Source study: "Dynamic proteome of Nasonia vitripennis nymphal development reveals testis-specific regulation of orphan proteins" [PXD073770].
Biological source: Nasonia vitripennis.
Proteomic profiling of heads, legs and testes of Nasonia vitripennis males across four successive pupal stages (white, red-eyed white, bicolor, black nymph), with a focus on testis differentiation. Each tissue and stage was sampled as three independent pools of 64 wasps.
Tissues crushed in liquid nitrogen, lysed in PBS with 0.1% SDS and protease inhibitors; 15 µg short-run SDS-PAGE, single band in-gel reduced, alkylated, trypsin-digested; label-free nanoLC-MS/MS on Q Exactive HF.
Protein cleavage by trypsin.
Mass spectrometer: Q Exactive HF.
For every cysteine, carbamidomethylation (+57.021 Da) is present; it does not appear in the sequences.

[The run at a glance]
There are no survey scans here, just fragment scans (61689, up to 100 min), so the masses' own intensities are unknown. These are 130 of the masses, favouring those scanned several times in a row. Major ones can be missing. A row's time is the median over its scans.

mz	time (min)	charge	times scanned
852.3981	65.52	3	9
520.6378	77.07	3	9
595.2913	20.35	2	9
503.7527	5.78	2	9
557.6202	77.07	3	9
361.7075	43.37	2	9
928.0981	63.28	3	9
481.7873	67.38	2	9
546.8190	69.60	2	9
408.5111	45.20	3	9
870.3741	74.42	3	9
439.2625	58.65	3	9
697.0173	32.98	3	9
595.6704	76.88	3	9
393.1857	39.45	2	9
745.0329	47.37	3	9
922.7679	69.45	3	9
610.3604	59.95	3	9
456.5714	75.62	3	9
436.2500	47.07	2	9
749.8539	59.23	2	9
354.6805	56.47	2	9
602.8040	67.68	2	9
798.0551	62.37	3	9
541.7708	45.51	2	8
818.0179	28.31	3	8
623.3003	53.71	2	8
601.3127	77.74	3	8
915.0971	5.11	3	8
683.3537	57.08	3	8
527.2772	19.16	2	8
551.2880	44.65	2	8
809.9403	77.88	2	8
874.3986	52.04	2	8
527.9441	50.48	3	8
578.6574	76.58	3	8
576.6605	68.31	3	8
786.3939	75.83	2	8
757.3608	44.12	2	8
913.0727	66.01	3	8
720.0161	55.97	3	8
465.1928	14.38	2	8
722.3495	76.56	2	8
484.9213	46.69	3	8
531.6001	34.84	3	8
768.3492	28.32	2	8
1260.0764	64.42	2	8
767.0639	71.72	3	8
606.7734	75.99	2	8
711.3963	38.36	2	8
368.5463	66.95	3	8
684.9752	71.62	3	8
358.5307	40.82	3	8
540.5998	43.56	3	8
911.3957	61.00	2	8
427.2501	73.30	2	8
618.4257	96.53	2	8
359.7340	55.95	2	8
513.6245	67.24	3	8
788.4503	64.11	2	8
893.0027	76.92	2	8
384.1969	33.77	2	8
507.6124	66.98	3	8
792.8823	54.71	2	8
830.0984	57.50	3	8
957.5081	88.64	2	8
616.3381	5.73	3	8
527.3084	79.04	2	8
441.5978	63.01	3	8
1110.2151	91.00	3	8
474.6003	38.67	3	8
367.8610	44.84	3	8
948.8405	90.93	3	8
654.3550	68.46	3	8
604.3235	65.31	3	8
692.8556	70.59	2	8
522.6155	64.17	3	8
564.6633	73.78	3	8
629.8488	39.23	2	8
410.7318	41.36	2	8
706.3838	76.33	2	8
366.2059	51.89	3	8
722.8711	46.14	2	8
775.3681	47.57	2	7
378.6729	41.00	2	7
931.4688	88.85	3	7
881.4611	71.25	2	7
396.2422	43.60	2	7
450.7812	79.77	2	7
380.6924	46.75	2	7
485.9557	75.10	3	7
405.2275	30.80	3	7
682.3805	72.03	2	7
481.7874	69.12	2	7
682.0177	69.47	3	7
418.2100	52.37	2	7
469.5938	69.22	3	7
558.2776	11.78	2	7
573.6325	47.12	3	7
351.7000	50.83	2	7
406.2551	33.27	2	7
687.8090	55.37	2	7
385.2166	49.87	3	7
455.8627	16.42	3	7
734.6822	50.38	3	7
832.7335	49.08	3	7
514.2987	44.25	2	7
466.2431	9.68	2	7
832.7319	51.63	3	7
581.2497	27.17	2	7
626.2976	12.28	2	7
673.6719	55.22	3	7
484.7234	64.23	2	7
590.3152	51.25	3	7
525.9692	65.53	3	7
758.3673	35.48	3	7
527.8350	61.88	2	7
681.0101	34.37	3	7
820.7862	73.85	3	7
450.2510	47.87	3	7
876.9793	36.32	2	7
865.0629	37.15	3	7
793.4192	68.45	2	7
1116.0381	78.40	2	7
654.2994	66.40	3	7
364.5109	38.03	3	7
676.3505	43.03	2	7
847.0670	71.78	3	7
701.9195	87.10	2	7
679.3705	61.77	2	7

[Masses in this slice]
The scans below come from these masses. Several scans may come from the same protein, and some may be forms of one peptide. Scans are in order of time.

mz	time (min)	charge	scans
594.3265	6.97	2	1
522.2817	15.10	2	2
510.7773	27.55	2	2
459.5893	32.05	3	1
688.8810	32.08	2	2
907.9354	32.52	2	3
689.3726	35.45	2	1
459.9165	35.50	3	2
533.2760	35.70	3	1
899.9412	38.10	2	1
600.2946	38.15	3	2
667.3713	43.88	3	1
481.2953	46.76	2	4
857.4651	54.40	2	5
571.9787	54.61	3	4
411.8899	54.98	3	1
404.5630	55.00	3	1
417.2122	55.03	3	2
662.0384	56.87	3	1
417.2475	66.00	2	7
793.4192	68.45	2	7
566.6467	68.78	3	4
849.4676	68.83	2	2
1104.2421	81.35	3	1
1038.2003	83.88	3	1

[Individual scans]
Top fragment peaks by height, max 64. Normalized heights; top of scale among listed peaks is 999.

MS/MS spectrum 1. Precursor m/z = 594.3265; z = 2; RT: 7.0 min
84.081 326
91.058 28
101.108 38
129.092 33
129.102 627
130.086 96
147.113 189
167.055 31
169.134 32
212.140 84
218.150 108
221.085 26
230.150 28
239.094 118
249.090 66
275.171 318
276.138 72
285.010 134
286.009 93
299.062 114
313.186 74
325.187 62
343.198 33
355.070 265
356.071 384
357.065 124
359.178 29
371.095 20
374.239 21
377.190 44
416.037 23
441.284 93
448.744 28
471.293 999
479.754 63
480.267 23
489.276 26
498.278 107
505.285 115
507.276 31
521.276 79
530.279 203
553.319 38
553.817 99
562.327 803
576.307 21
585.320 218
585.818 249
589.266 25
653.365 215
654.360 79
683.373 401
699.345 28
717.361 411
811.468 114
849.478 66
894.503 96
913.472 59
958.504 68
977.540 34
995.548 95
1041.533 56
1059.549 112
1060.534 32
Matched peaks: {"84.081": "Imm-K-NH3", "101.108": "a1", "129.102": "y1-H2O", "130.086": "y1-NH3", "147.113": "y1", "212.140": "b2-H2O", "218.150": "y2", "230.150": "b2", "249.090": "internal-TM(ox)", "275.171": "y3", "276.138": "internal-M(ox)K", "313.186": "b3-CH4SO", "325.187": "internal-PVGA", "374.239": "y4", "377.190": "b3", "441.284": "b4-CH4SO", "471.293": "y5", "479.754": "y9 2+", "498.278": "y10-CH4SO 2+", "505.285": "b4", "521.276": "b10 2+", "530.279": "y10 2+", "562.327": "precursor-CH4SO 2+", "585.320": "precursor-H2O 2+", "585.818": "precursor-NH3 2+", "653.365": "b6-CH4SO", "683.373": "y7", "699.345": "b6-H2O", "717.361": "b6", "811.468": "y8", "849.478": "b8-CH4SO", "894.503": "y9-CH4SO", "913.472": "b8", "958.504": "y9", "977.540": "b10-CH4SO", "995.548": "y10-CH4SO", "1041.533": "b10", "1059.549": "y10"}
First choice: KTM(ox)KPDPVGAK
Match confidence: confident, 99%
Protein: thioredoxin-dependent peroxiredoxin (100116729, A0A7M7LLE0)

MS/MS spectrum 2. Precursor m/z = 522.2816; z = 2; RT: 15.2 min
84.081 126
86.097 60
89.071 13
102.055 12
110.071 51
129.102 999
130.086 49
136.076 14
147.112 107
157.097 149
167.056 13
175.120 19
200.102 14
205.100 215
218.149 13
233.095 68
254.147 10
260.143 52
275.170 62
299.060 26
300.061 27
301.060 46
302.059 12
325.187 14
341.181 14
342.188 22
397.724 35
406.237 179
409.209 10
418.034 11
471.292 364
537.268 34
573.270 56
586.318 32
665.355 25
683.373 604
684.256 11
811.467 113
Compared with scan 1, this peptide measures about 144.09 Da lighter. Shared peaks include scan 1's y1, y2, y3, y5, y7 and y8. Moved by the same mass: scan 1's b3 to 233.095 (b2 here), b6 to 573.270 (b5 here).
Matched peaks: {"84.081": "Imm-K-NH3", "129.102": "y1-H2O", "130.086": "y1-NH3", "147.112": "y1", "157.097": "internal-VG", "205.100": "a2", "218.149": "y2", "233.095": "b2", "254.147": "internal-PVG", "260.143": "internal-MK", "275.170": "y3", "325.187": "internal-PVGA", "341.181": "internal-KPD", "342.188": "y7 2+", "397.724": "y8-NH3 2+", "406.237": "y8 2+", "409.209": "internal-PDPV", "471.292": "y5", "537.268": "internal-PDPVGA", "573.270": "b5", "586.318": "y6", "665.355": "y7-H2O", "683.373": "y7", "811.467": "y8"}
First choice: TMKPDPVGAK
Match confidence: confident, 99%
Protein: thioredoxin-dependent peroxiredoxin (100116729, A0A7M7LLE0)

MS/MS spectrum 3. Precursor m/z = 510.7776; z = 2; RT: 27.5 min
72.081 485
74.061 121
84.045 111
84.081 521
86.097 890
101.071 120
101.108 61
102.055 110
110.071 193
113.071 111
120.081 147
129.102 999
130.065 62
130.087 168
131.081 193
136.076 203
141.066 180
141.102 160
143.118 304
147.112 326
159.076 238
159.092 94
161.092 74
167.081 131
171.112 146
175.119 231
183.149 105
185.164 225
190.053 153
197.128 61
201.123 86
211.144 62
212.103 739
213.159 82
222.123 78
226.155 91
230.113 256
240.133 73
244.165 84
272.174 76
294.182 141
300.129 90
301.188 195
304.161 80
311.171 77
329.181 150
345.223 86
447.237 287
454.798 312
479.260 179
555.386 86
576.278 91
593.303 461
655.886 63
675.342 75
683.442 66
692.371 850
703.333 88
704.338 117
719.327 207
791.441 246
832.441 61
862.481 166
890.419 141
Matched peaks: {"72.081": "Imm-V", "74.061": "Imm-T", "84.045": "Imm-Q-NH3", "84.081": "Imm-K-NH3", "101.071": "Imm-Q", "101.108": "Imm-K", "120.081": "Imm-F", "129.102": "y1-H2O", "130.087": "y1-NH3", "131.081": "a2", "141.066": "b2-H2O", "143.118": "internal-AV-CO", "147.112": "y1", "159.076": "b2", "171.112": "internal-AV", "212.103": "b3-H2O", "230.113": "b3", "294.182": "y2", "300.129": "internal-NGQ", "301.188": "a4", "311.171": "b4-H2O", "329.181": "b4", "479.260": "y4", "576.278": "y5-NH3", "593.303": "y5", "675.342": "y6-NH3", "692.371": "y6", "791.441": "y7", "862.481": "y8"}
First choice: GTAVVNGQFK
Match confidence: confident, 99%
Protein: thioredoxin-dependent peroxiredoxin (100116729, A0A7M7LLE0)

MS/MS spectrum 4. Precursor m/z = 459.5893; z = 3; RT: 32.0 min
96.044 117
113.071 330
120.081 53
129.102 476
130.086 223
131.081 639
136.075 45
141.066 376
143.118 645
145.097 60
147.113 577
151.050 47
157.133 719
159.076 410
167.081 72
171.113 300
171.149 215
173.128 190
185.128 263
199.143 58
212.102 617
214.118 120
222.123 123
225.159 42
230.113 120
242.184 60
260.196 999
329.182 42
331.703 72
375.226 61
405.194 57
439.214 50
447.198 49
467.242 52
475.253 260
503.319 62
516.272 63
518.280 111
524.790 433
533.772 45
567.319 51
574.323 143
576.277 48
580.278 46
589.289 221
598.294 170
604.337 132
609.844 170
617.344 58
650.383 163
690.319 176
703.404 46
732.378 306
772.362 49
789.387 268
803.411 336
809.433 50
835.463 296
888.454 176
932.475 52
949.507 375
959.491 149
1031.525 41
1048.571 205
Compared with scan 3, the neutral mass is about 356.21 Da heavier. Shared peaks include scan 3's b2, b3, b4 and y1. Shifted by that mass: that scan's y2 to 650.383 (y5 here), y4 to 835.463 (y7 here), y5 to 949.507 (y8 here), y6 to 1048.571 (y9 here).
Matched peaks: {"120.081": "Imm-F", "129.102": "y1-H2O", "130.086": "y1-NH3", "131.081": "a2", "141.066": "b2-H2O", "143.118": "internal-AV-CO", "147.113": "y1", "159.076": "b2", "171.113": "internal-AV", "171.149": "internal-VV-CO", "199.143": "internal-VV", "212.102": "b3-H2O", "214.118": "internal-VN", "230.113": "b3", "242.184": "y2-H2O", "260.196": "y2", "329.182": "b4", "375.226": "y3", "447.198": "internal-NGQF", "475.253": "y8 2+", "503.319": "y4", "516.272": "y9-NH3 2+", "524.790": "y9 2+", "574.323": "y10 2+", "609.844": "y11 2+", "650.383": "y5", "835.463": "y7", "932.475": "y8-NH3", "949.507": "y8", "1048.571": "y9"}
First choice: GTAVVNGQFKDIK
Match confidence: confident, 99%
Protein: thioredoxin-dependent peroxiredoxin (100116729, A0A7M7LLE0)

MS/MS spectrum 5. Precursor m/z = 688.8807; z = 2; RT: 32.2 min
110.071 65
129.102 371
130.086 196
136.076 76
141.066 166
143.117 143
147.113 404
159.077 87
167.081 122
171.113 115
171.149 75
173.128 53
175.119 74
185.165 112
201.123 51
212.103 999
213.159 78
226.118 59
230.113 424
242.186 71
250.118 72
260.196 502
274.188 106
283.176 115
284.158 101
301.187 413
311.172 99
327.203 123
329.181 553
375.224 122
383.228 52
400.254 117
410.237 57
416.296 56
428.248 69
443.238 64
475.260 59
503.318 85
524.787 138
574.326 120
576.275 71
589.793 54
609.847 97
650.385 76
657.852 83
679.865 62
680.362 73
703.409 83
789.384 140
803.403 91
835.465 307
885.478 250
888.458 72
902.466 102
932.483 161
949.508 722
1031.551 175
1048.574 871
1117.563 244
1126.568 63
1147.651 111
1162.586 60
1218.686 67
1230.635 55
Same neutral mass as scan 4, at another charge and at about the same time. The peaks in common include that scan's y5, y7, y8, y8 2+, y9, y9 2+, y10 2+ and y11 2+.
Matched peaks: {"129.102": "y1-H2O", "130.086": "y1-NH3", "141.066": "b2-H2O", "143.117": "internal-AV-CO", "147.113": "y1", "159.077": "b2", "171.113": "internal-AV", "212.103": "b3-H2O", "230.113": "b3", "242.186": "y2-H2O", "260.196": "y2", "301.187": "a4", "311.172": "b4-H2O", "329.181": "b4", "375.224": "y3", "400.254": "a5", "410.237": "b5-H2O", "428.248": "b5", "475.260": "y8 2+", "503.318": "y4", "524.787": "y9 2+", "574.326": "y10 2+", "609.847": "y11 2+", "650.385": "y5", "679.865": "precursor-H2O 2+", "680.362": "precursor-NH3 2+", "835.465": "y7", "932.483": "y8-NH3", "949.508": "y8", "1031.551": "y9-NH3", "1048.574": "y9", "1117.563": "b11", "1147.651": "y10", "1218.686": "y11", "1230.635": "b12"}
First choice: GTAVVNGQFKDIK
Match confidence: confident, 99%
Protein: thioredoxin-dependent peroxiredoxin (100116729, A0A7M7LLE0)

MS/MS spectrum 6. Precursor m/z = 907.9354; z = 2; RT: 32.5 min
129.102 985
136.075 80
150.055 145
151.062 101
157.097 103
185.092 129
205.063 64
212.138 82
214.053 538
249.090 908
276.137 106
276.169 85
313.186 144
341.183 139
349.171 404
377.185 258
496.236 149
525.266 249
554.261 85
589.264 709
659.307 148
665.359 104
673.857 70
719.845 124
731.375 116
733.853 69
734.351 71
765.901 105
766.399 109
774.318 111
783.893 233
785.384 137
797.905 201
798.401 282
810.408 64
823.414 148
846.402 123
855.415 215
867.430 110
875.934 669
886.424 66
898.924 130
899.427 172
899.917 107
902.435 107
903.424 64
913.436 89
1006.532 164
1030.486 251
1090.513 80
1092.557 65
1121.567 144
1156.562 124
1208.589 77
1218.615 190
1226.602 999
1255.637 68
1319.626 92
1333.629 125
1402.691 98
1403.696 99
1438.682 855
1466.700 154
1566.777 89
Matched peaks: {"129.102": "internal-VG-CO", "136.075": "Imm-Y", "157.097": "internal-VG", "185.092": "b2-CH4SO", "249.090": "b2", "276.137": "internal-M(ox)K", "276.169": "internal-FK", "313.186": "b3-CH4SO", "341.183": "internal-KPD", "349.171": "y3", "377.185": "b3", "496.236": "y4", "525.266": "b5-CH4SO", "554.261": "internal-KDYF", "589.264": "b5", "659.307": "y5", "719.845": "y13 2+", "733.853": "b13 2+", "734.351": "b13 2+ 13C", "783.893": "y14 2+", "785.384": "b7", "797.905": "b14 2+", "798.401": "b14 2+ 13C", "846.402": "b15-H2O 2+", "855.415": "b15 2+", "875.934": "precursor-CH4SO 2+", "898.924": "precursor-H2O 2+", "899.427": "precursor-NH3 2+", "913.436": "b9", "1030.486": "y9", "1156.562": "b11", "1208.589": "y11-H2O", "1226.602": "y11", "1255.637": "b12-CH4SO", "1319.626": "b12", "1402.691": "b13-CH4SO", "1403.696": "b13-CH4SO 13C", "1438.682": "y13", "1466.700": "b13", "1566.777": "y14"}
First choice: TM(ox)KPDPVGAKDYFKDS
Match confidence: confident, 99%
Protein: thioredoxin-dependent peroxiredoxin (100116729, A0A7M7LLE0)

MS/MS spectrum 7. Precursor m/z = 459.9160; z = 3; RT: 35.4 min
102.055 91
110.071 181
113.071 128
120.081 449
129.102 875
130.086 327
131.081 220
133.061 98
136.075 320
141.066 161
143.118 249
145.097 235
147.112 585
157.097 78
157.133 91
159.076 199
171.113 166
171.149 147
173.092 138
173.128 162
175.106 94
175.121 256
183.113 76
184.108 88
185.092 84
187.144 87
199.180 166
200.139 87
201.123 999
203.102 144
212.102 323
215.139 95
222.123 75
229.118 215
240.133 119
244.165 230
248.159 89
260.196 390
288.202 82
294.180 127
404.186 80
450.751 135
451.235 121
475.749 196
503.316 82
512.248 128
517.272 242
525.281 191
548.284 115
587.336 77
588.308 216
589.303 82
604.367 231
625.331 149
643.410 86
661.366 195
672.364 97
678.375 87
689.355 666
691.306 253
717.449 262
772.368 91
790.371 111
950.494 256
Against scan 5, the neutral mass is about 0.98 Da heavier. The peaks in common include scan 5's b2, y1, y2 and y4. Shifted by that mass, divided by the ion's charge: scan 5's y8 to 950.494, y8 2+ to 475.749, y9 2+ to 525.281.
Matched peaks: {"120.081": "Imm-F", "129.102": "y1-H2O", "130.086": "y1-NH3", "131.081": "a2", "141.066": "b2-H2O", "147.112": "y1", "159.076": "b2", "212.102": "b3-H2O", "260.196": "y2", "475.749": "y8 2+", "503.316": "y4", "525.281": "y9 2+", "950.494": "y8"}
First choice: GTAVVN(deam)GQFKDIK
Match confidence: fairly confident, 90%
Protein: thioredoxin-dependent peroxiredoxin (100116729, A0A7M7LLE0)

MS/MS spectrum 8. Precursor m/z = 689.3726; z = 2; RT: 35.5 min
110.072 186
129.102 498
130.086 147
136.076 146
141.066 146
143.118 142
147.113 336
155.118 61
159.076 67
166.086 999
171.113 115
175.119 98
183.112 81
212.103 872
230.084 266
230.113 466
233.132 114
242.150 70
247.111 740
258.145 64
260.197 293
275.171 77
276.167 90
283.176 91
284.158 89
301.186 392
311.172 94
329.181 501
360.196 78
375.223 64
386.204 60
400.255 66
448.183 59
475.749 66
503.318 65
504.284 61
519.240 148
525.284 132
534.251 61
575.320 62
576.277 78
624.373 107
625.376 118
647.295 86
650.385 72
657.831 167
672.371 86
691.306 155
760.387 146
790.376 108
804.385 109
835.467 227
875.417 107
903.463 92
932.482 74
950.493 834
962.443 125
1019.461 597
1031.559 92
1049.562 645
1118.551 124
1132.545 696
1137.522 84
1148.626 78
The same neutral mass as scan 7, at another charge and at about the same time. Shared peaks include that scan's b2, y1, y2, y4, y8, y8 2+ and y9 2+.
Matched peaks: {"129.102": "y1-H2O", "130.086": "y1-NH3", "141.066": "b2-H2O", "143.118": "internal-AV-CO", "147.113": "y1", "159.076": "b2", "171.113": "internal-AV", "212.103": "b3-H2O", "230.113": "b3", "260.197": "y2", "301.186": "a4", "311.172": "b4-H2O", "329.181": "b4", "375.223": "y3", "448.183": "internal-N(deam)GQF", "475.749": "y8 2+", "503.318": "y4", "504.284": "internal-FKDI", "525.284": "y9 2+", "650.385": "y5", "835.467": "y7", "875.417": "b9", "932.482": "y8-H2O", "950.493": "y8", "1031.559": "y9-H2O", "1049.562": "y9", "1118.551": "b11", "1148.626": "y10"}
First choice: GTAVVN(deam)GQFKDIK
Match confidence: confident, 99%
Protein: thioredoxin-dependent peroxiredoxin (100116729, A0A7M7LLE0)

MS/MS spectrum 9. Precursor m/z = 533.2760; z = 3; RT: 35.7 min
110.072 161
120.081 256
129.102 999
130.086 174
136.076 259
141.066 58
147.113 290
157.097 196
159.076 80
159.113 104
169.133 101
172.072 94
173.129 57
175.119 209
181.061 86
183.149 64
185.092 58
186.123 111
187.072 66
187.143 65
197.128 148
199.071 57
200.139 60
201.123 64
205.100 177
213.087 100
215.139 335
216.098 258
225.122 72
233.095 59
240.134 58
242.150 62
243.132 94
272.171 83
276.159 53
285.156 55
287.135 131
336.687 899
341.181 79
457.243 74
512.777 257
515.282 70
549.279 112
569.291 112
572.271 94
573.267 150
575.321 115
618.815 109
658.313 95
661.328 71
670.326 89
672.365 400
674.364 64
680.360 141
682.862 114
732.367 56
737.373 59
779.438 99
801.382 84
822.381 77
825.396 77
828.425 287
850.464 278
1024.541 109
Matched peaks: {"120.081": "Imm-F", "129.102": "y1-H2O", "130.086": "y1-NH3", "136.076": "Imm-Y", "147.113": "y1", "205.100": "a2", "233.095": "b2", "287.135": "b5 2+", "341.181": "internal-KPD", "457.243": "y3", "512.777": "y9 2+", "572.271": "y4", "573.267": "b5", "618.815": "y11 2+", "670.326": "b6", "682.862": "y12 2+", "828.425": "y7", "1024.541": "y9"}
First choice: TMKPDPVGAKDYFK picked at isotope +1
Match confidence: confident, 99%
Protein: thioredoxin-dependent peroxiredoxin (100116729, A0A7M7LLE0)

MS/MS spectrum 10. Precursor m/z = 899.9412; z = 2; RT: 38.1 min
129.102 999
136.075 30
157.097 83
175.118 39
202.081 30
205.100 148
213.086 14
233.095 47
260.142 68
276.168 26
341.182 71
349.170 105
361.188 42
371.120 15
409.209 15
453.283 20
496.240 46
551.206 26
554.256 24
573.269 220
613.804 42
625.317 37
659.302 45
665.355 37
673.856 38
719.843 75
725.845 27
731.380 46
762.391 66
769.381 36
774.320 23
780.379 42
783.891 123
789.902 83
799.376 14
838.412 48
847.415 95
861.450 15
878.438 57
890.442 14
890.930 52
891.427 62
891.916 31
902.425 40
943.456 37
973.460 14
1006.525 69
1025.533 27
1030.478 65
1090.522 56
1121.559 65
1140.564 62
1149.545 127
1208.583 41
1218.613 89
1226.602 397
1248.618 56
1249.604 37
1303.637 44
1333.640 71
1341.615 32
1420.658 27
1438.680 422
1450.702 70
Compared with scan 6, this peptide measures about 15.99 Da lighter. The peaks in common include scan 6's y3, y4, y5, y9, y11, y13, y13 2+ and y14 2+. Shifted by that mass: that scan's b2 to 233.095, b3 to 361.188, b5 to 573.269, b7 to 769.381, b11 to 1140.564.
Matched peaks: {"129.102": "internal-VG-CO", "136.075": "Imm-Y", "157.097": "internal-VG", "205.100": "a2", "213.086": "internal-PD", "233.095": "b2", "260.142": "internal-MK", "276.168": "internal-FK", "341.182": "internal-KPD", "349.170": "y3", "361.188": "b3", "409.209": "internal-PDPV", "453.283": "internal-PVGAK", "496.240": "y4", "554.256": "internal-KDYF", "573.269": "b5", "613.804": "y11 2+", "659.302": "y5", "719.843": "y13 2+", "725.845": "b13 2+", "769.381": "b7", "774.320": "y6", "783.891": "y14 2+", "789.902": "b14 2+", "838.412": "b15-H2O 2+", "847.415": "b15 2+", "890.930": "precursor-H2O 2+", "891.427": "precursor-NH3 2+", "902.425": "y7", "973.460": "y8", "1025.533": "b10", "1030.478": "y9", "1140.564": "b11", "1208.583": "y11-H2O", "1226.602": "y11", "1303.637": "b12", "1341.615": "y12", "1420.658": "y13-H2O", "1438.680": "y13", "1450.702": "b13"}
First choice: TMKPDPVGAKDYFKDS
Match confidence: confident, 99%
Protein: thioredoxin-dependent peroxiredoxin (100116729, A0A7M7LLE0)
Likely also present: SNEGYVGCAVHSTVYR, 2+, precursor 899.91. Ions: y1 175.118, b2 202.081, b5 551.206, y6 762.391, y7 861.450, y10 1149.545, y11 1248.618

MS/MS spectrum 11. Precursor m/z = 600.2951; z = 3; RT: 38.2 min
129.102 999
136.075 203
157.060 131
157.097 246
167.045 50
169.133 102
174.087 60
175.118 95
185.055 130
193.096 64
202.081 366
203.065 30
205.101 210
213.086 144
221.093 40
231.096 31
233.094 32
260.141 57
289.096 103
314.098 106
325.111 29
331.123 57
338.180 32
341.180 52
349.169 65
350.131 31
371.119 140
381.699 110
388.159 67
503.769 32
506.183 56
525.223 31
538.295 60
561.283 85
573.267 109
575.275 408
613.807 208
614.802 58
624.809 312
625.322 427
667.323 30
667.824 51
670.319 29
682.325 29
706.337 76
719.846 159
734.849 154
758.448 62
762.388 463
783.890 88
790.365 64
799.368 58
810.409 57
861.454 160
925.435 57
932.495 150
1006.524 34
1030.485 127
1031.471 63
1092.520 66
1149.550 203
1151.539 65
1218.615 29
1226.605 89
The same neutral mass as scan 10, in a different charge state and at about the same time. The peaks in common include that scan's b2, b5, y3, y9, y11, y11 2+, y13 2+ and y14 2+.
Matched peaks: {"136.075": "Imm-Y", "203.065": "y2-H2O", "205.101": "a2", "233.094": "b2", "349.169": "y3", "573.267": "b5", "613.807": "y11 2+", "670.319": "b6", "719.846": "y13 2+", "783.890": "y14 2+", "1030.485": "y9", "1226.605": "y11"}
First choice: TMKPDPVGAKDYFKDS
Match confidence: fairly confident, 90%
Protein: thioredoxin-dependent peroxiredoxin (100116729, A0A7M7LLE0)
Likely also present: SNEGYVGCAVHSTVYR, 3+, precursor 600.27. Ions: y1 175.118, b2 202.081, b3 331.123, y2 338.180, y4 538.295, y6 762.388, y7 861.454, y8 932.495, y9 1092.520

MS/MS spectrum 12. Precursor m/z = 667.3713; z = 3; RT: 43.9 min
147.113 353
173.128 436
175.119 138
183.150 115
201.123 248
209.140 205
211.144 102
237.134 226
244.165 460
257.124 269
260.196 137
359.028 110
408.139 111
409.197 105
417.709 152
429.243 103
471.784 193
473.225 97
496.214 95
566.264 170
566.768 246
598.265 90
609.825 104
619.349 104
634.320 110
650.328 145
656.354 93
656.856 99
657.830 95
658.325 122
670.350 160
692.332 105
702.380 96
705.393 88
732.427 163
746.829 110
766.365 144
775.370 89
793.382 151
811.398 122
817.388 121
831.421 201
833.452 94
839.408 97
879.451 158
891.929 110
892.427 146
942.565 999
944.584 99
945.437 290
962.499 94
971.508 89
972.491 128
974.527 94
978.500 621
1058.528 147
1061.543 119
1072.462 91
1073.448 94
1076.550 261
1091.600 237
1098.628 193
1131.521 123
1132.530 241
Matched peaks: {"147.113": "y1", "201.123": "y2-NH3", "409.197": "b8 2+", "471.784": "y9 2+", "473.225": "b9 2+", "619.349": "y6", "670.350": "b7", "732.427": "y7", "817.388": "b8", "942.565": "y9", "945.437": "b9", "1058.528": "b10"}
First choice: KQGGLGEM(ox)QIPLLADKSAK
Match confidence: fairly confident, 90%
Protein: thioredoxin-dependent peroxiredoxin (100116729, A0A7M7LLE0)
Likely also present: HTQELTTINEQMDALKK, 3+, precursor 667.34. Ions: b4 496.214, y6 705.393, b7 811.398, y7 833.452, y8 962.499

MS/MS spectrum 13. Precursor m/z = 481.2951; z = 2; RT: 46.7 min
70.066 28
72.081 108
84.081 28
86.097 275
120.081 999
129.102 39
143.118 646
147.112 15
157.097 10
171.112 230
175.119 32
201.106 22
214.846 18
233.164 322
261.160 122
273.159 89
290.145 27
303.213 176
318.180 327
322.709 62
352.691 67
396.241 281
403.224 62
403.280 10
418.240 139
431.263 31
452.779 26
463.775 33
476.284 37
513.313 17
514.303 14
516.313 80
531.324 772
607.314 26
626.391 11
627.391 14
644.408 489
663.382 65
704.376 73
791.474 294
Matched peaks: {"84.081": "Imm-K-NH3", "86.097": "Imm-L/I", "120.081": "Imm-F", "129.102": "y1-H2O", "143.118": "a2", "147.112": "y1", "171.112": "b2", "233.164": "internal-LF-CO", "261.160": "internal-LF", "303.213": "y2", "318.180": "b3", "322.709": "y5 2+", "396.241": "y6 2+", "418.240": "y3", "431.263": "b4", "452.779": "y7 2+", "513.313": "y4-H2O", "531.324": "y4", "626.391": "y5-H2O", "644.408": "y5", "791.474": "y6"}
First choice: GLFIIDRK
Match confidence: confident, 99%
Protein: thioredoxin-dependent peroxiredoxin (100116729, A0A7M7LLE0)

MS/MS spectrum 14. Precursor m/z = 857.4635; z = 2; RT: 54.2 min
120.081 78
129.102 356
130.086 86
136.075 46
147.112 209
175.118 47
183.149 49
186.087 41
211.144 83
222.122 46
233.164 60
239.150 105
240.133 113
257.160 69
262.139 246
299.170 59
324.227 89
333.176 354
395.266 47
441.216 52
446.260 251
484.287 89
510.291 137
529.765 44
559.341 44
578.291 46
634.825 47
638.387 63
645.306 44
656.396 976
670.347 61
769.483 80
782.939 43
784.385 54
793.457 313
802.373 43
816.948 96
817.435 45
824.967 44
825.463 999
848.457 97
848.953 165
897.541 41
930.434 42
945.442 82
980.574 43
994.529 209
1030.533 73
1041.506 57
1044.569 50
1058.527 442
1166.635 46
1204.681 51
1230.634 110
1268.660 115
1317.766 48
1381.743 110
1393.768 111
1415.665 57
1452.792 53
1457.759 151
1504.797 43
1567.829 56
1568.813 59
Against scan 12, the neutral mass is about 286.18 Da lighter. Recurring here: that scan's b7, b9, b10 and y1. Moved by the same mass: scan 12's y6 to 333.176 (y3 here), y9 to 656.396 (y6 here).
Matched peaks: {"129.102": "y1-H2O", "130.086": "y1-NH3", "147.112": "y1", "183.149": "internal-IP-CO", "186.087": "internal-QG", "211.144": "internal-IP", "239.150": "b2-H2O", "240.133": "b2-NH3", "257.160": "b2", "262.139": "y2", "324.227": "internal-IPL", "333.176": "y3", "395.266": "internal-PLLA", "446.260": "y4", "484.287": "b5", "510.291": "internal-PLLAD", "529.765": "b10 2+", "559.341": "y5", "578.291": "b11 2+", "638.387": "y6-H2O", "656.396": "y6", "670.347": "b7", "769.483": "y7", "825.463": "precursor-CH4SO 2+", "848.457": "precursor-H2O 2+", "848.953": "precursor-NH3 2+", "897.541": "y8", "945.442": "b9", "980.574": "y9-CH4SO", "994.529": "b10-CH4SO", "1030.533": "a10", "1041.506": "b10-NH3", "1044.569": "y9", "1058.527": "b10", "1166.635": "y11-CH4SO", "1230.634": "y11", "1268.660": "b12", "1381.743": "b13", "1393.768": "y14-CH4SO", "1452.792": "b14", "1457.759": "y14", "1567.829": "b15", "1568.813": "y15-NH3"}
First choice: KQGGLGEM(ox)QIPLLADK
Match confidence: confident, 99%
Protein: thioredoxin-dependent peroxiredoxin (100116729, A0A7M7LLE0)

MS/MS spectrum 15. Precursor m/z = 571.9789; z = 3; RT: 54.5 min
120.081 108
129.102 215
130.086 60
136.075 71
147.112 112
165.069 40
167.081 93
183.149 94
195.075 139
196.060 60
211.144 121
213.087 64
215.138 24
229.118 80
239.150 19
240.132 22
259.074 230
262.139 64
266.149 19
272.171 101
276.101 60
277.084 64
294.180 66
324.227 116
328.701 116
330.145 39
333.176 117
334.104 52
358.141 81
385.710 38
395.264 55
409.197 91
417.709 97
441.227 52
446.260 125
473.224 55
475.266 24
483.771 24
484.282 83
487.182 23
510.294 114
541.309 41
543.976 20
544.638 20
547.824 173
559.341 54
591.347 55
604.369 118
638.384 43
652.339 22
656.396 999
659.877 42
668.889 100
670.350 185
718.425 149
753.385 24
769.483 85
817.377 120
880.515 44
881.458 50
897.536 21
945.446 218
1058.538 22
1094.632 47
Same neutral mass as scan 14, at another charge and at about the same time. Shared peaks include scan 14's y1, y2, y3, y4, y5, y6, y7 and y8.
Matched peaks: {"120.081": "b2-H2O 2+", "129.102": "y1-H2O", "130.086": "y1-NH3", "147.112": "y1", "183.149": "internal-IP-CO", "211.144": "internal-IP", "239.150": "b2-H2O", "240.132": "b2-NH3", "259.074": "internal-EM(ox)-H2O", "262.139": "y2", "276.101": "internal-M(ox)Q", "277.084": "internal-EM(ox)", "324.227": "internal-IPL", "328.701": "y6 2+", "333.176": "y3", "334.104": "internal-GEM(ox)", "395.264": "internal-PLLA", "409.197": "b8 2+", "446.260": "y4", "473.224": "b9 2+", "484.282": "b5", "510.294": "internal-PLLAD", "541.309": "b6", "559.341": "y5", "638.384": "y6-H2O", "652.339": "b7-H2O", "656.396": "y6", "670.350": "b7", "753.385": "b8-CH4SO", "769.483": "y7", "817.377": "b8", "880.515": "y8-NH3", "897.536": "y8", "945.446": "b9", "1058.538": "b10"}
First choice: KQGGLGEM(ox)QIPLLADK
Match confidence: confident, 99%
Protein: thioredoxin-dependent peroxiredoxin (100116729, A0A7M7LLE0)

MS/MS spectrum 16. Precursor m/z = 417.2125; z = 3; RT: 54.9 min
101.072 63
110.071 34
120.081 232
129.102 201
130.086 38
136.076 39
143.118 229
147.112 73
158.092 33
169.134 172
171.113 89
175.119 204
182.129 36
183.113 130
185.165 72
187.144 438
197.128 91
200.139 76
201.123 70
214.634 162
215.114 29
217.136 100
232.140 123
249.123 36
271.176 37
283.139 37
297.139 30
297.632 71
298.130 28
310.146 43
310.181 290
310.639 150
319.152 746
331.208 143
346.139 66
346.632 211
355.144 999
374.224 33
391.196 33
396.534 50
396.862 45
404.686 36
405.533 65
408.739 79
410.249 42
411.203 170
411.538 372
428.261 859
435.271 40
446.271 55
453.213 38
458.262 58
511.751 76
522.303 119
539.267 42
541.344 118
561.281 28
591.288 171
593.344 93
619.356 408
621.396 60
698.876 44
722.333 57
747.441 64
Matched peaks: {"101.072": "a1", "158.092": "y1-NH3", "175.119": "y1", "200.139": "a2", "214.634": "y4 2+", "215.114": "y2-NH3", "232.140": "y2", "271.176": "y5 2+", "331.208": "y3", "404.686": "y7 2+", "410.249": "y4-H2O", "411.203": "precursor-H2O 3+", "411.538": "precursor-NH3 3+", "428.261": "y4", "511.751": "y9 2+", "541.344": "y5", "561.281": "y10 2+"}
First choice: QVTINDLPVGR + a calcium ion in place of two protons (+37.947 Da) (site open)
Match confidence: fairly confident, 90%
Protein: thioredoxin-dependent peroxiredoxin (100116729, A0A7M7LLE0)

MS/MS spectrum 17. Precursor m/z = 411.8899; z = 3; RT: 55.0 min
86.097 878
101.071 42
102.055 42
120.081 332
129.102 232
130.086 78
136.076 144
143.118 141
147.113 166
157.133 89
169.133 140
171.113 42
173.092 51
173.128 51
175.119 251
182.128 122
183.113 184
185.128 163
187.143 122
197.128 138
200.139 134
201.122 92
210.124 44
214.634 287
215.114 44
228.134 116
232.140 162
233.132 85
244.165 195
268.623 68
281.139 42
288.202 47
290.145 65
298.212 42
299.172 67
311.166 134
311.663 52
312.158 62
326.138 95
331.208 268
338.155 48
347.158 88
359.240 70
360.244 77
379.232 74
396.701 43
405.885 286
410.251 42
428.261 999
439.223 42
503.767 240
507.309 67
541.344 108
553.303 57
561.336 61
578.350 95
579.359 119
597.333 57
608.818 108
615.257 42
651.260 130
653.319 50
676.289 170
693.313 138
Compared with scan 16, this peptide measures about 15.97 Da lighter. The peaks in common include that scan's y1, y2, y3, y4, y4 2+ and y5. Moved by the same mass, divided by the ion's charge: scan 16's y7 2+ to 396.701, y9 2+ to 503.767, y10 2+ to 553.303.
Matched peaks: {"86.097": "Imm-L/I", "101.071": "a1", "169.133": "internal-PV-CO", "173.128": "internal-VT-CO", "175.119": "y1", "183.113": "internal-VT-H2O", "197.128": "internal-PV", "200.139": "a2", "201.122": "internal-VT", "210.124": "b2-H2O", "214.634": "y4 2+", "215.114": "y2-NH3", "228.134": "b2", "232.140": "y2", "312.158": "b3-NH3", "331.208": "y3", "396.701": "y7 2+", "405.885": "precursor-H2O 3+", "410.251": "y4-H2O", "428.261": "y4", "503.767": "y9 2+", "541.344": "y5", "553.303": "y10 2+", "676.289": "b6-NH3", "693.313": "b6"}
First choice: QVTINDLPVGR plus a sodium ion in place of a proton (+21.982 Da), site not determined
Match confidence: fairly confident, 90%
Protein: thioredoxin-dependent peroxiredoxin (100116729, A0A7M7LLE0)

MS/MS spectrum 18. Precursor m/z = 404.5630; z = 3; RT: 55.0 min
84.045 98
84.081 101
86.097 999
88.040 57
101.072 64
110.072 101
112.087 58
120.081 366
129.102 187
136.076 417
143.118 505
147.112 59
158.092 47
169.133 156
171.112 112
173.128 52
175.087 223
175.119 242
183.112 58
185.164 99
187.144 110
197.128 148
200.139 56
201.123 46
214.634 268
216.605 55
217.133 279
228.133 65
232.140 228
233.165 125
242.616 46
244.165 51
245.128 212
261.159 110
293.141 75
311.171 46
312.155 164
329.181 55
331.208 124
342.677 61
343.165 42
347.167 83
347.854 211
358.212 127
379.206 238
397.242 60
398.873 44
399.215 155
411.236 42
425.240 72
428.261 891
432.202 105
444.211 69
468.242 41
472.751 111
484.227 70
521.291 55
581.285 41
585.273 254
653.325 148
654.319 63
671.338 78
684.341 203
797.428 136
Compared with scan 17, this peptide measures about 21.98 Da lighter. The peaks in common include scan 17's b2, y1, y2, y3, y4 and y4 2+. Shifted by that mass: that scan's b6 to 671.338.
Matched peaks: {"84.045": "Imm-Q-NH3", "86.097": "Imm-L/I", "88.040": "Imm-D", "101.072": "a1", "112.087": "Imm-R-NH3", "158.092": "y1-NH3", "175.119": "y1", "200.139": "a2", "214.634": "y4 2+", "228.133": "b2", "232.140": "y2", "311.171": "b3-H2O", "312.155": "b3-NH3", "329.181": "b3", "331.208": "y3", "411.236": "y4-NH3", "425.240": "b4-NH3", "428.261": "y4", "444.211": "internal-TIND", "653.325": "b6-H2O", "671.338": "b6"}
First choice: QVTINDLPVGR
Match confidence: confident, 99%
Protein: thioredoxin-dependent peroxiredoxin (100116729, A0A7M7LLE0)
Likely also present: GIPFLVTHDGR, 3+, precursor 404.55. Ions: b2 171.112, y3 347.167, y4 484.227, y5 585.273, y6 684.341, y7 797.428

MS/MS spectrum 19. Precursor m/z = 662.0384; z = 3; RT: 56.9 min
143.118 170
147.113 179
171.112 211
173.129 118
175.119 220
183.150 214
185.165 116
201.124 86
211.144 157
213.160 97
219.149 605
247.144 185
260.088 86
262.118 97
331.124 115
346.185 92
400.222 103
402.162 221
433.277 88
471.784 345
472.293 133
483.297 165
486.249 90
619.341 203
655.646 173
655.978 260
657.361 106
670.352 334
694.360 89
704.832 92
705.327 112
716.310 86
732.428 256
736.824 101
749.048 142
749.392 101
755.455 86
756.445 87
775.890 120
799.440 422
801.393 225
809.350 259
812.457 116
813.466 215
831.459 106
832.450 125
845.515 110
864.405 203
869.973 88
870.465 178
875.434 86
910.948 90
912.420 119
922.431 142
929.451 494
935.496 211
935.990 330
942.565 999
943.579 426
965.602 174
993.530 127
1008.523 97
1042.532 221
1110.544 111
Against scan 12, this peptide measures about 16.00 Da lighter. Recurring here: scan 12's b7, y1, y6, y7, y9 and y9 2+. Moved by the same mass: that scan's b8 to 801.393, b9 to 929.451, b10 to 1042.532.
Matched peaks: {"147.113": "y1", "201.124": "y2-NH3", "433.277": "y4", "471.784": "y9 2+", "619.341": "y6", "670.352": "b7", "732.428": "y7", "801.393": "b8", "831.459": "b16-H2O 2+", "845.515": "y8", "912.420": "b9-NH3", "929.451": "b9", "942.565": "y9", "1042.532": "b10"}
First choice: KQGGLGEMQIPLLADKSAK
Match confidence: fairly confident, 90%
Protein: thioredoxin-dependent peroxiredoxin (100116729, A0A7M7LLE0)

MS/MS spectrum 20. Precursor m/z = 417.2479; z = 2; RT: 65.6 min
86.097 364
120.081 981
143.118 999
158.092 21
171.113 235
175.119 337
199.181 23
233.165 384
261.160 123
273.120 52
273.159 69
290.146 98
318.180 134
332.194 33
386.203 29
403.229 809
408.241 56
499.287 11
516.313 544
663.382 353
Relative to scan 13, this peptide measures about 128.09 Da lighter. Recurring here: that scan's b2 and b3. Shifted by that mass: that scan's y2 to 175.119 (y1 here), y3 to 290.146 (y2 here), y4 to 403.229 (y3 here), y5 to 516.313 (y4 here), y6 to 663.382 (y5 here).
Matched peaks: {"86.097": "Imm-L/I", "120.081": "Imm-F", "143.118": "a2", "158.092": "y1-NH3", "171.113": "b2", "175.119": "y1", "233.165": "internal-LF-CO", "261.160": "internal-LF", "273.120": "y2-NH3", "290.146": "y2", "318.180": "b3", "332.194": "y5 2+", "386.203": "y3-NH3", "403.229": "y3", "408.241": "precursor-H2O 2+", "499.287": "y4-NH3", "516.313": "y4", "663.382": "y5"}
First choice: GLFIIDR
Match confidence: confident, 99%
Protein: thioredoxin-dependent peroxiredoxin (100116729, A0A7M7LLE0)

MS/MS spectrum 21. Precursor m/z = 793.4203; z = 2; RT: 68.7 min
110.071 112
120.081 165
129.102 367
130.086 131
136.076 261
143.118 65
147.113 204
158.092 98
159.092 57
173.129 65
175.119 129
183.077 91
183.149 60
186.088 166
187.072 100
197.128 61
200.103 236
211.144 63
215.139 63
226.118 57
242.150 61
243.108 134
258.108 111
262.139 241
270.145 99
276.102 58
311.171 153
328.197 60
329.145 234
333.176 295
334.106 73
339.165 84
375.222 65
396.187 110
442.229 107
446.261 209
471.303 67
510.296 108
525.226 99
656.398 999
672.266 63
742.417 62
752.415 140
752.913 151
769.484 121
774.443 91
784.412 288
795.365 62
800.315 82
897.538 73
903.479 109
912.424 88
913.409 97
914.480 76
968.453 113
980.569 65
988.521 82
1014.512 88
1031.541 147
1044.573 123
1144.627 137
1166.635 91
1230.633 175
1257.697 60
Matched peaks: no ion series assigned
First choice: no peptide assigned

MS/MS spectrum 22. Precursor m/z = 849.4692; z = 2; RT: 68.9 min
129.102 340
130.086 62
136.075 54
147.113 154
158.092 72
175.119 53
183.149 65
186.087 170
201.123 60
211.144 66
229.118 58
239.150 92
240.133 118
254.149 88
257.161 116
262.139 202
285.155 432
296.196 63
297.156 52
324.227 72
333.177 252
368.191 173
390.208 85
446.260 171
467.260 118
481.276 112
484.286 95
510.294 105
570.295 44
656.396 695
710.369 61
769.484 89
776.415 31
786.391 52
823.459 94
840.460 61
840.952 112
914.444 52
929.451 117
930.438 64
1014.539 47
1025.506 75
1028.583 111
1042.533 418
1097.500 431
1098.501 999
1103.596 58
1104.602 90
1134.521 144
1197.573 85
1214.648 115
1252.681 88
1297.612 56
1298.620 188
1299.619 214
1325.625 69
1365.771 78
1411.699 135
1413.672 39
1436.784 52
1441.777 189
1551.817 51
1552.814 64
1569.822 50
Against scan 14, the neutral mass is about 15.99 Da lighter. The peaks in common include that scan's b2, b5, y1, y2, y3, y4, y6 and y7. Moved by the same mass, divided by the ion's charge: scan 14's b9 to 929.451, b10 to 1042.533, b11 2+ to 570.295, b12 to 1252.681, b13 to 1365.771.
Matched peaks: {"129.102": "y1-H2O", "130.086": "y1-NH3", "147.113": "y1", "183.149": "internal-IP-CO", "211.144": "internal-IP", "239.150": "b2-H2O", "240.133": "b2-NH3", "257.161": "b2", "262.139": "y2", "297.156": "b3-NH3", "324.227": "internal-IPL", "333.177": "y3", "446.260": "y4", "467.260": "b5-NH3", "484.286": "b5", "510.294": "internal-PLLAD", "570.295": "b11 2+", "656.396": "y6", "769.484": "y7", "776.415": "b15 2+", "840.460": "precursor-H2O 2+", "840.952": "precursor-NH3 2+", "929.451": "b9", "1014.539": "a10", "1025.506": "b10-NH3", "1028.583": "y9", "1042.533": "b10", "1214.648": "y11", "1252.681": "b12", "1365.771": "b13", "1436.784": "b14", "1441.777": "y14", "1551.817": "b15", "1552.814": "y15-NH3", "1569.822": "y15"}
First choice: KQGGLGEMQIPLLADK
Match confidence: confident, 99%
Protein: thioredoxin-dependent peroxiredoxin (100116729, A0A7M7LLE0)
Likely also present: NAVITVPAYFNDSQR, 2+, precursor 847.93. Ions: y1 175.119, b2 186.087, b3 285.155, y3 390.208, y9 1097.500, y11 1297.612

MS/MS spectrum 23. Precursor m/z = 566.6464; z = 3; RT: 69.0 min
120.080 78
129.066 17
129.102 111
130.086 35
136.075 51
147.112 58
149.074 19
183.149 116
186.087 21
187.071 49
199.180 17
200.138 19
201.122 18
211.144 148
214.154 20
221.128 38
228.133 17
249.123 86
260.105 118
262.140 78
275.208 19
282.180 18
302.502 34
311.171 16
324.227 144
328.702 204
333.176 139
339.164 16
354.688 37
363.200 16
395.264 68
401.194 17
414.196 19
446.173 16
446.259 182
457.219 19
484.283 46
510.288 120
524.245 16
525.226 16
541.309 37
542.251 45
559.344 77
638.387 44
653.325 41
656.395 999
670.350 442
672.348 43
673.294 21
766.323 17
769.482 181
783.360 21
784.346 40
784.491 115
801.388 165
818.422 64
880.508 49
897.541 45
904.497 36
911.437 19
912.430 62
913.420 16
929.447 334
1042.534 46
Same neutral mass as scan 22, in a different charge state and at about the same time. Recurring here: that scan's b9, b10, y1, y2, y3, y4, y6 and y7.
Matched peaks: {"120.080": "b2-H2O 2+", "129.102": "y1-H2O", "130.086": "y1-NH3", "147.112": "y1", "183.149": "internal-IP-CO", "186.087": "internal-QG", "187.071": "internal-GE", "211.144": "internal-IP", "228.133": "internal-GGL", "260.105": "internal-MQ", "262.140": "y2", "324.227": "internal-IPL", "328.702": "y6 2+", "333.176": "y3", "395.264": "internal-PLLA", "401.194": "b8 2+", "446.259": "y4", "484.283": "b5", "510.288": "internal-PLLAD", "541.309": "b6", "559.344": "y5", "638.387": "y6-H2O", "653.325": "b7-NH3", "656.395": "y6", "670.350": "b7", "769.482": "y7", "801.388": "b8", "880.508": "y8-NH3", "897.541": "y8", "911.437": "b9-H2O", "912.430": "b9-NH3", "929.447": "b9", "1042.534": "b10"}
First choice: KQGGLGEMQIPLLADK
Match confidence: confident, 99%
Protein: thioredoxin-dependent peroxiredoxin (100116729, A0A7M7LLE0)

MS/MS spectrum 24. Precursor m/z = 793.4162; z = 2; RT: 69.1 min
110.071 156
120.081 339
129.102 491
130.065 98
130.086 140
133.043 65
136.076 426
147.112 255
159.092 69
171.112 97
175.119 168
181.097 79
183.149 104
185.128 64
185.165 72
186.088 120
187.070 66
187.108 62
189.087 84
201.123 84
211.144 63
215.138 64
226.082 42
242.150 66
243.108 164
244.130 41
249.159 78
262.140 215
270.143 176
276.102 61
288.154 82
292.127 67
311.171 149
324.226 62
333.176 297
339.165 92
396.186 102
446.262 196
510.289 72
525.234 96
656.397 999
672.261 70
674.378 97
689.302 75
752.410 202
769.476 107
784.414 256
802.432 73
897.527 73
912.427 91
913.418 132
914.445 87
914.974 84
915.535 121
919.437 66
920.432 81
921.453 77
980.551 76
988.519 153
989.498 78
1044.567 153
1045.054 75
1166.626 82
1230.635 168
Against scan 14, the neutral mass is about 128.09 Da lighter. Recurring here: scan 14's y2, y3, y4, y6, y7, y8, y9 and y11.
Matched peaks: {"129.102": "y1-H2O", "130.086": "y1-NH3", "147.112": "y1", "171.112": "internal-GL", "183.149": "internal-IP-CO", "185.128": "internal-LA", "186.088": "b2", "187.070": "internal-GE", "211.144": "internal-IP", "226.082": "b3-NH3", "242.150": "internal-QI", "243.108": "b3", "244.130": "y2-H2O", "262.140": "y2", "276.102": "internal-M(ox)Q", "324.226": "internal-IPL", "333.176": "y3", "339.165": "b4-NH3", "396.186": "b5-NH3", "446.262": "y4", "510.289": "internal-PLLAD", "525.234": "b6-NH3", "656.397": "y6", "672.261": "b7-NH3", "689.302": "b7", "769.476": "y7", "784.414": "precursor-H2O 2+", "897.527": "y8", "912.427": "b9-H2O", "913.418": "b9-NH3", "1044.567": "y9", "1230.635": "y11"}
First choice: QGGLGEM(ox)QIPLLADK
Match confidence: confident, 99%
Protein: thioredoxin-dependent peroxiredoxin (100116729, A0A7M7LLE0)

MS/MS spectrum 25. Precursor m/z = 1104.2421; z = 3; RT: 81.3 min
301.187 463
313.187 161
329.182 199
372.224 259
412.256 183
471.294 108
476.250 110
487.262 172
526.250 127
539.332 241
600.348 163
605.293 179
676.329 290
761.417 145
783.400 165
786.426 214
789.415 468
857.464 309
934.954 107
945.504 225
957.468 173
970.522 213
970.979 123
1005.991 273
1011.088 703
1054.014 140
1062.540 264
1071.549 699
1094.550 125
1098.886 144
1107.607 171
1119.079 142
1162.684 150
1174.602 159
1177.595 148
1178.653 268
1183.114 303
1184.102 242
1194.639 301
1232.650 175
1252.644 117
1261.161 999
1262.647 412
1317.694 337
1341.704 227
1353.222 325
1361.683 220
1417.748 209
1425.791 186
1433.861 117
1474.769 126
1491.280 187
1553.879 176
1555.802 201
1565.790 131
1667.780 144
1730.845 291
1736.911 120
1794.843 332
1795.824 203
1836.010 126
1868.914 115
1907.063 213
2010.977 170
Matched peaks: {"301.187": "a3", "329.182": "b3", "476.250": "b4", "487.262": "y4", "600.348": "y5", "605.293": "b5", "676.329": "b6", "761.417": "a7", "783.400": "y13 2+", "786.426": "y6", "789.415": "b7", "857.464": "y7", "934.954": "y16 2+", "945.504": "b9", "1005.991": "y18 2+", "1054.014": "y19-NH3 2+", "1062.540": "y19 2+", "1107.607": "y9", "1119.079": "y20 2+", "1174.602": "y21-NH3 2+", "1183.114": "y21 2+", "1194.639": "y10", "1232.650": "y22 2+", "1252.644": "y23-NH3 2+", "1261.161": "y23 2+", "1262.647": "b24 2+", "1317.694": "y24 2+", "1341.704": "y11", "1353.222": "y25 2+", "1417.748": "y26 2+", "1491.280": "y27 2+", "1555.802": "y28 2+", "1565.790": "y13", "1868.914": "y16", "2010.977": "y18"}
First choice: AKEFEAIGVQLIAASTDSHFSHLAWINTPR picked at isotope +1
Match confidence: confident, 99%
Protein: thioredoxin-dependent peroxiredoxin (100116729, A0A7M7LLE0)

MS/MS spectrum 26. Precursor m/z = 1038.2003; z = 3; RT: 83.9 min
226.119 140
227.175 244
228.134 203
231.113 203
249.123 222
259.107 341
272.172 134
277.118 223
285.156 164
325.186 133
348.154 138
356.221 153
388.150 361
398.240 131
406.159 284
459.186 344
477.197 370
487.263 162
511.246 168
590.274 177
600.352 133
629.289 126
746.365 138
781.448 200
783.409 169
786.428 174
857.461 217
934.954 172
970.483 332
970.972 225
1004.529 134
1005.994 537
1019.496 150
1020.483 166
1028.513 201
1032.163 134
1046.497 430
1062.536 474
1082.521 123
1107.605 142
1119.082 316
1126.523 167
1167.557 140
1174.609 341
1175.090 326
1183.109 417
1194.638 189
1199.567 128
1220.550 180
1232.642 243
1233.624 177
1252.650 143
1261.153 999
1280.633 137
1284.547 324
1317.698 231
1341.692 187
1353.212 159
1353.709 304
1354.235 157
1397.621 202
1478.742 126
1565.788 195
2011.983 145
Matched peaks: {"227.175": "internal-LI", "228.134": "internal-VQ", "249.123": "a2", "259.107": "b2-H2O", "272.172": "y2", "277.118": "b2", "285.156": "internal-GVQ", "348.154": "internal-FEA", "388.150": "b3-H2O", "398.240": "internal-IGVQ", "406.159": "b3", "459.186": "b4-H2O", "477.197": "b4", "487.263": "y4", "590.274": "b5", "600.352": "y5", "629.289": "b6-H2O", "746.365": "b7", "783.409": "y13 2+", "786.428": "y6", "857.461": "y7", "934.954": "y16 2+", "970.483": "y17 2+", "1005.994": "y18 2+", "1062.536": "y19 2+", "1107.605": "y9", "1119.082": "y20 2+", "1174.609": "y21-NH3 2+", "1183.109": "y21 2+", "1194.638": "y10", "1232.642": "y22 2+", "1252.650": "y23-NH3 2+", "1261.153": "y23 2+", "1317.698": "y24 2+", "1341.692": "y11", "1353.212": "y25 2+", "1353.709": "y25 2+ 13C", "1565.788": "y13"}
First choice: EFEAIGVQLIAASTDSHFSHLAWINTPR picked at isotope +2
Match confidence: confident, 99%
Protein: thioredoxin-dependent peroxiredoxin (100116729, A0A7M7LLE0)

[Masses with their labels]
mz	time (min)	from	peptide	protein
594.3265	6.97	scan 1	KTM(ox)KPDPVGAK	thioredoxin-dependent peroxiredoxin (A0A7M7LLE0)
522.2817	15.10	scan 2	TMKPDPVGAK	thioredoxin-dependent peroxiredoxin (A0A7M7LLE0)
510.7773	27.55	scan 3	GTAVVNGQFK	thioredoxin-dependent peroxiredoxin (A0A7M7LLE0)
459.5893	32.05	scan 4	GTAVVNGQFKDIK	thioredoxin-dependent peroxiredoxin (A0A7M7LLE0)
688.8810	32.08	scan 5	GTAVVNGQFKDIK	thioredoxin-dependent peroxiredoxin (A0A7M7LLE0)
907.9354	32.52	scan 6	TM(ox)KPDPVGAKDYFKDS	thioredoxin-dependent peroxiredoxin (A0A7M7LLE0)
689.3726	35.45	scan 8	GTAVVN(deam)GQFKDIK	thioredoxin-dependent peroxiredoxin (A0A7M7LLE0)
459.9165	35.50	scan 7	GTAVVN(deam)GQFKDIK	thioredoxin-dependent peroxiredoxin (A0A7M7LLE0)
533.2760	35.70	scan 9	TMKPDPVGAKDYFK picked at isotope +1	thioredoxin-dependent peroxiredoxin (A0A7M7LLE0)
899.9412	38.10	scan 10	TMKPDPVGAKDYFKDS	thioredoxin-dependent peroxiredoxin (A0A7M7LLE0)
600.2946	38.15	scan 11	TMKPDPVGAKDYFKDS	thioredoxin-dependent peroxiredoxin (A0A7M7LLE0)
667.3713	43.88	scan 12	KQGGLGEM(ox)QIPLLADKSAK	thioredoxin-dependent peroxiredoxin (A0A7M7LLE0)
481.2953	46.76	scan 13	GLFIIDRK	thioredoxin-dependent peroxiredoxin (A0A7M7LLE0)
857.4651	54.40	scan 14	KQGGLGEM(ox)QIPLLADK	thioredoxin-dependent peroxiredoxin (A0A7M7LLE0)
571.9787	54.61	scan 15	KQGGLGEM(ox)QIPLLADK	thioredoxin-dependent peroxiredoxin (A0A7M7LLE0)
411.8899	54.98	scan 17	QVTINDLPVGR and a sodium ion in place of a proton (+21.982 Da), position not fixed by the fragments	thioredoxin-dependent peroxiredoxin (A0A7M7LLE0)
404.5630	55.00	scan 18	QVTINDLPVGR	thioredoxin-dependent peroxiredoxin (A0A7M7LLE0)
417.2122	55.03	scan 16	QVTINDLPVGR with a calcium ion in place of two protons (+37.947 Da); the site is not settled	thioredoxin-dependent peroxiredoxin (A0A7M7LLE0)
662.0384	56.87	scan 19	KQGGLGEMQIPLLADKSAK	thioredoxin-dependent peroxiredoxin (A0A7M7LLE0)
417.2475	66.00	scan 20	GLFIIDR	thioredoxin-dependent peroxiredoxin (A0A7M7LLE0)
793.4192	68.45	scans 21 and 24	QGGLGEM(ox)QIPLLADK	thioredoxin-dependent peroxiredoxin (A0A7M7LLE0)
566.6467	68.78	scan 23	KQGGLGEMQIPLLADK	thioredoxin-dependent peroxiredoxin (A0A7M7LLE0)
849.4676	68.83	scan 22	KQGGLGEMQIPLLADK	thioredoxin-dependent peroxiredoxin (A0A7M7LLE0)
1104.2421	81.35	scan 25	AKEFEAIGVQLIAASTDSHFSHLAWINTPR picked at isotope +1	thioredoxin-dependent peroxiredoxin (A0A7M7LLE0)
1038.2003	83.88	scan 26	EFEAIGVQLIAASTDSHFSHLAWINTPR picked at isotope +2	thioredoxin-dependent peroxiredoxin (A0A7M7LLE0)

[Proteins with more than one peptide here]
- Scans 1, 2, 3, 4, 5, 6, 7, 8, 9, 10, 11, 12, 13, 14, 15, 16, 17, 18, 19, 20, 22, 23, 24, 25 and 26: 14 peptides of thioredoxin-dependent peroxiredoxin (100116729, A0A7M7LLE0). These scans cover residues 15-27, 60-108, 126-133, 138-148 and 179-195 of its 195 residues.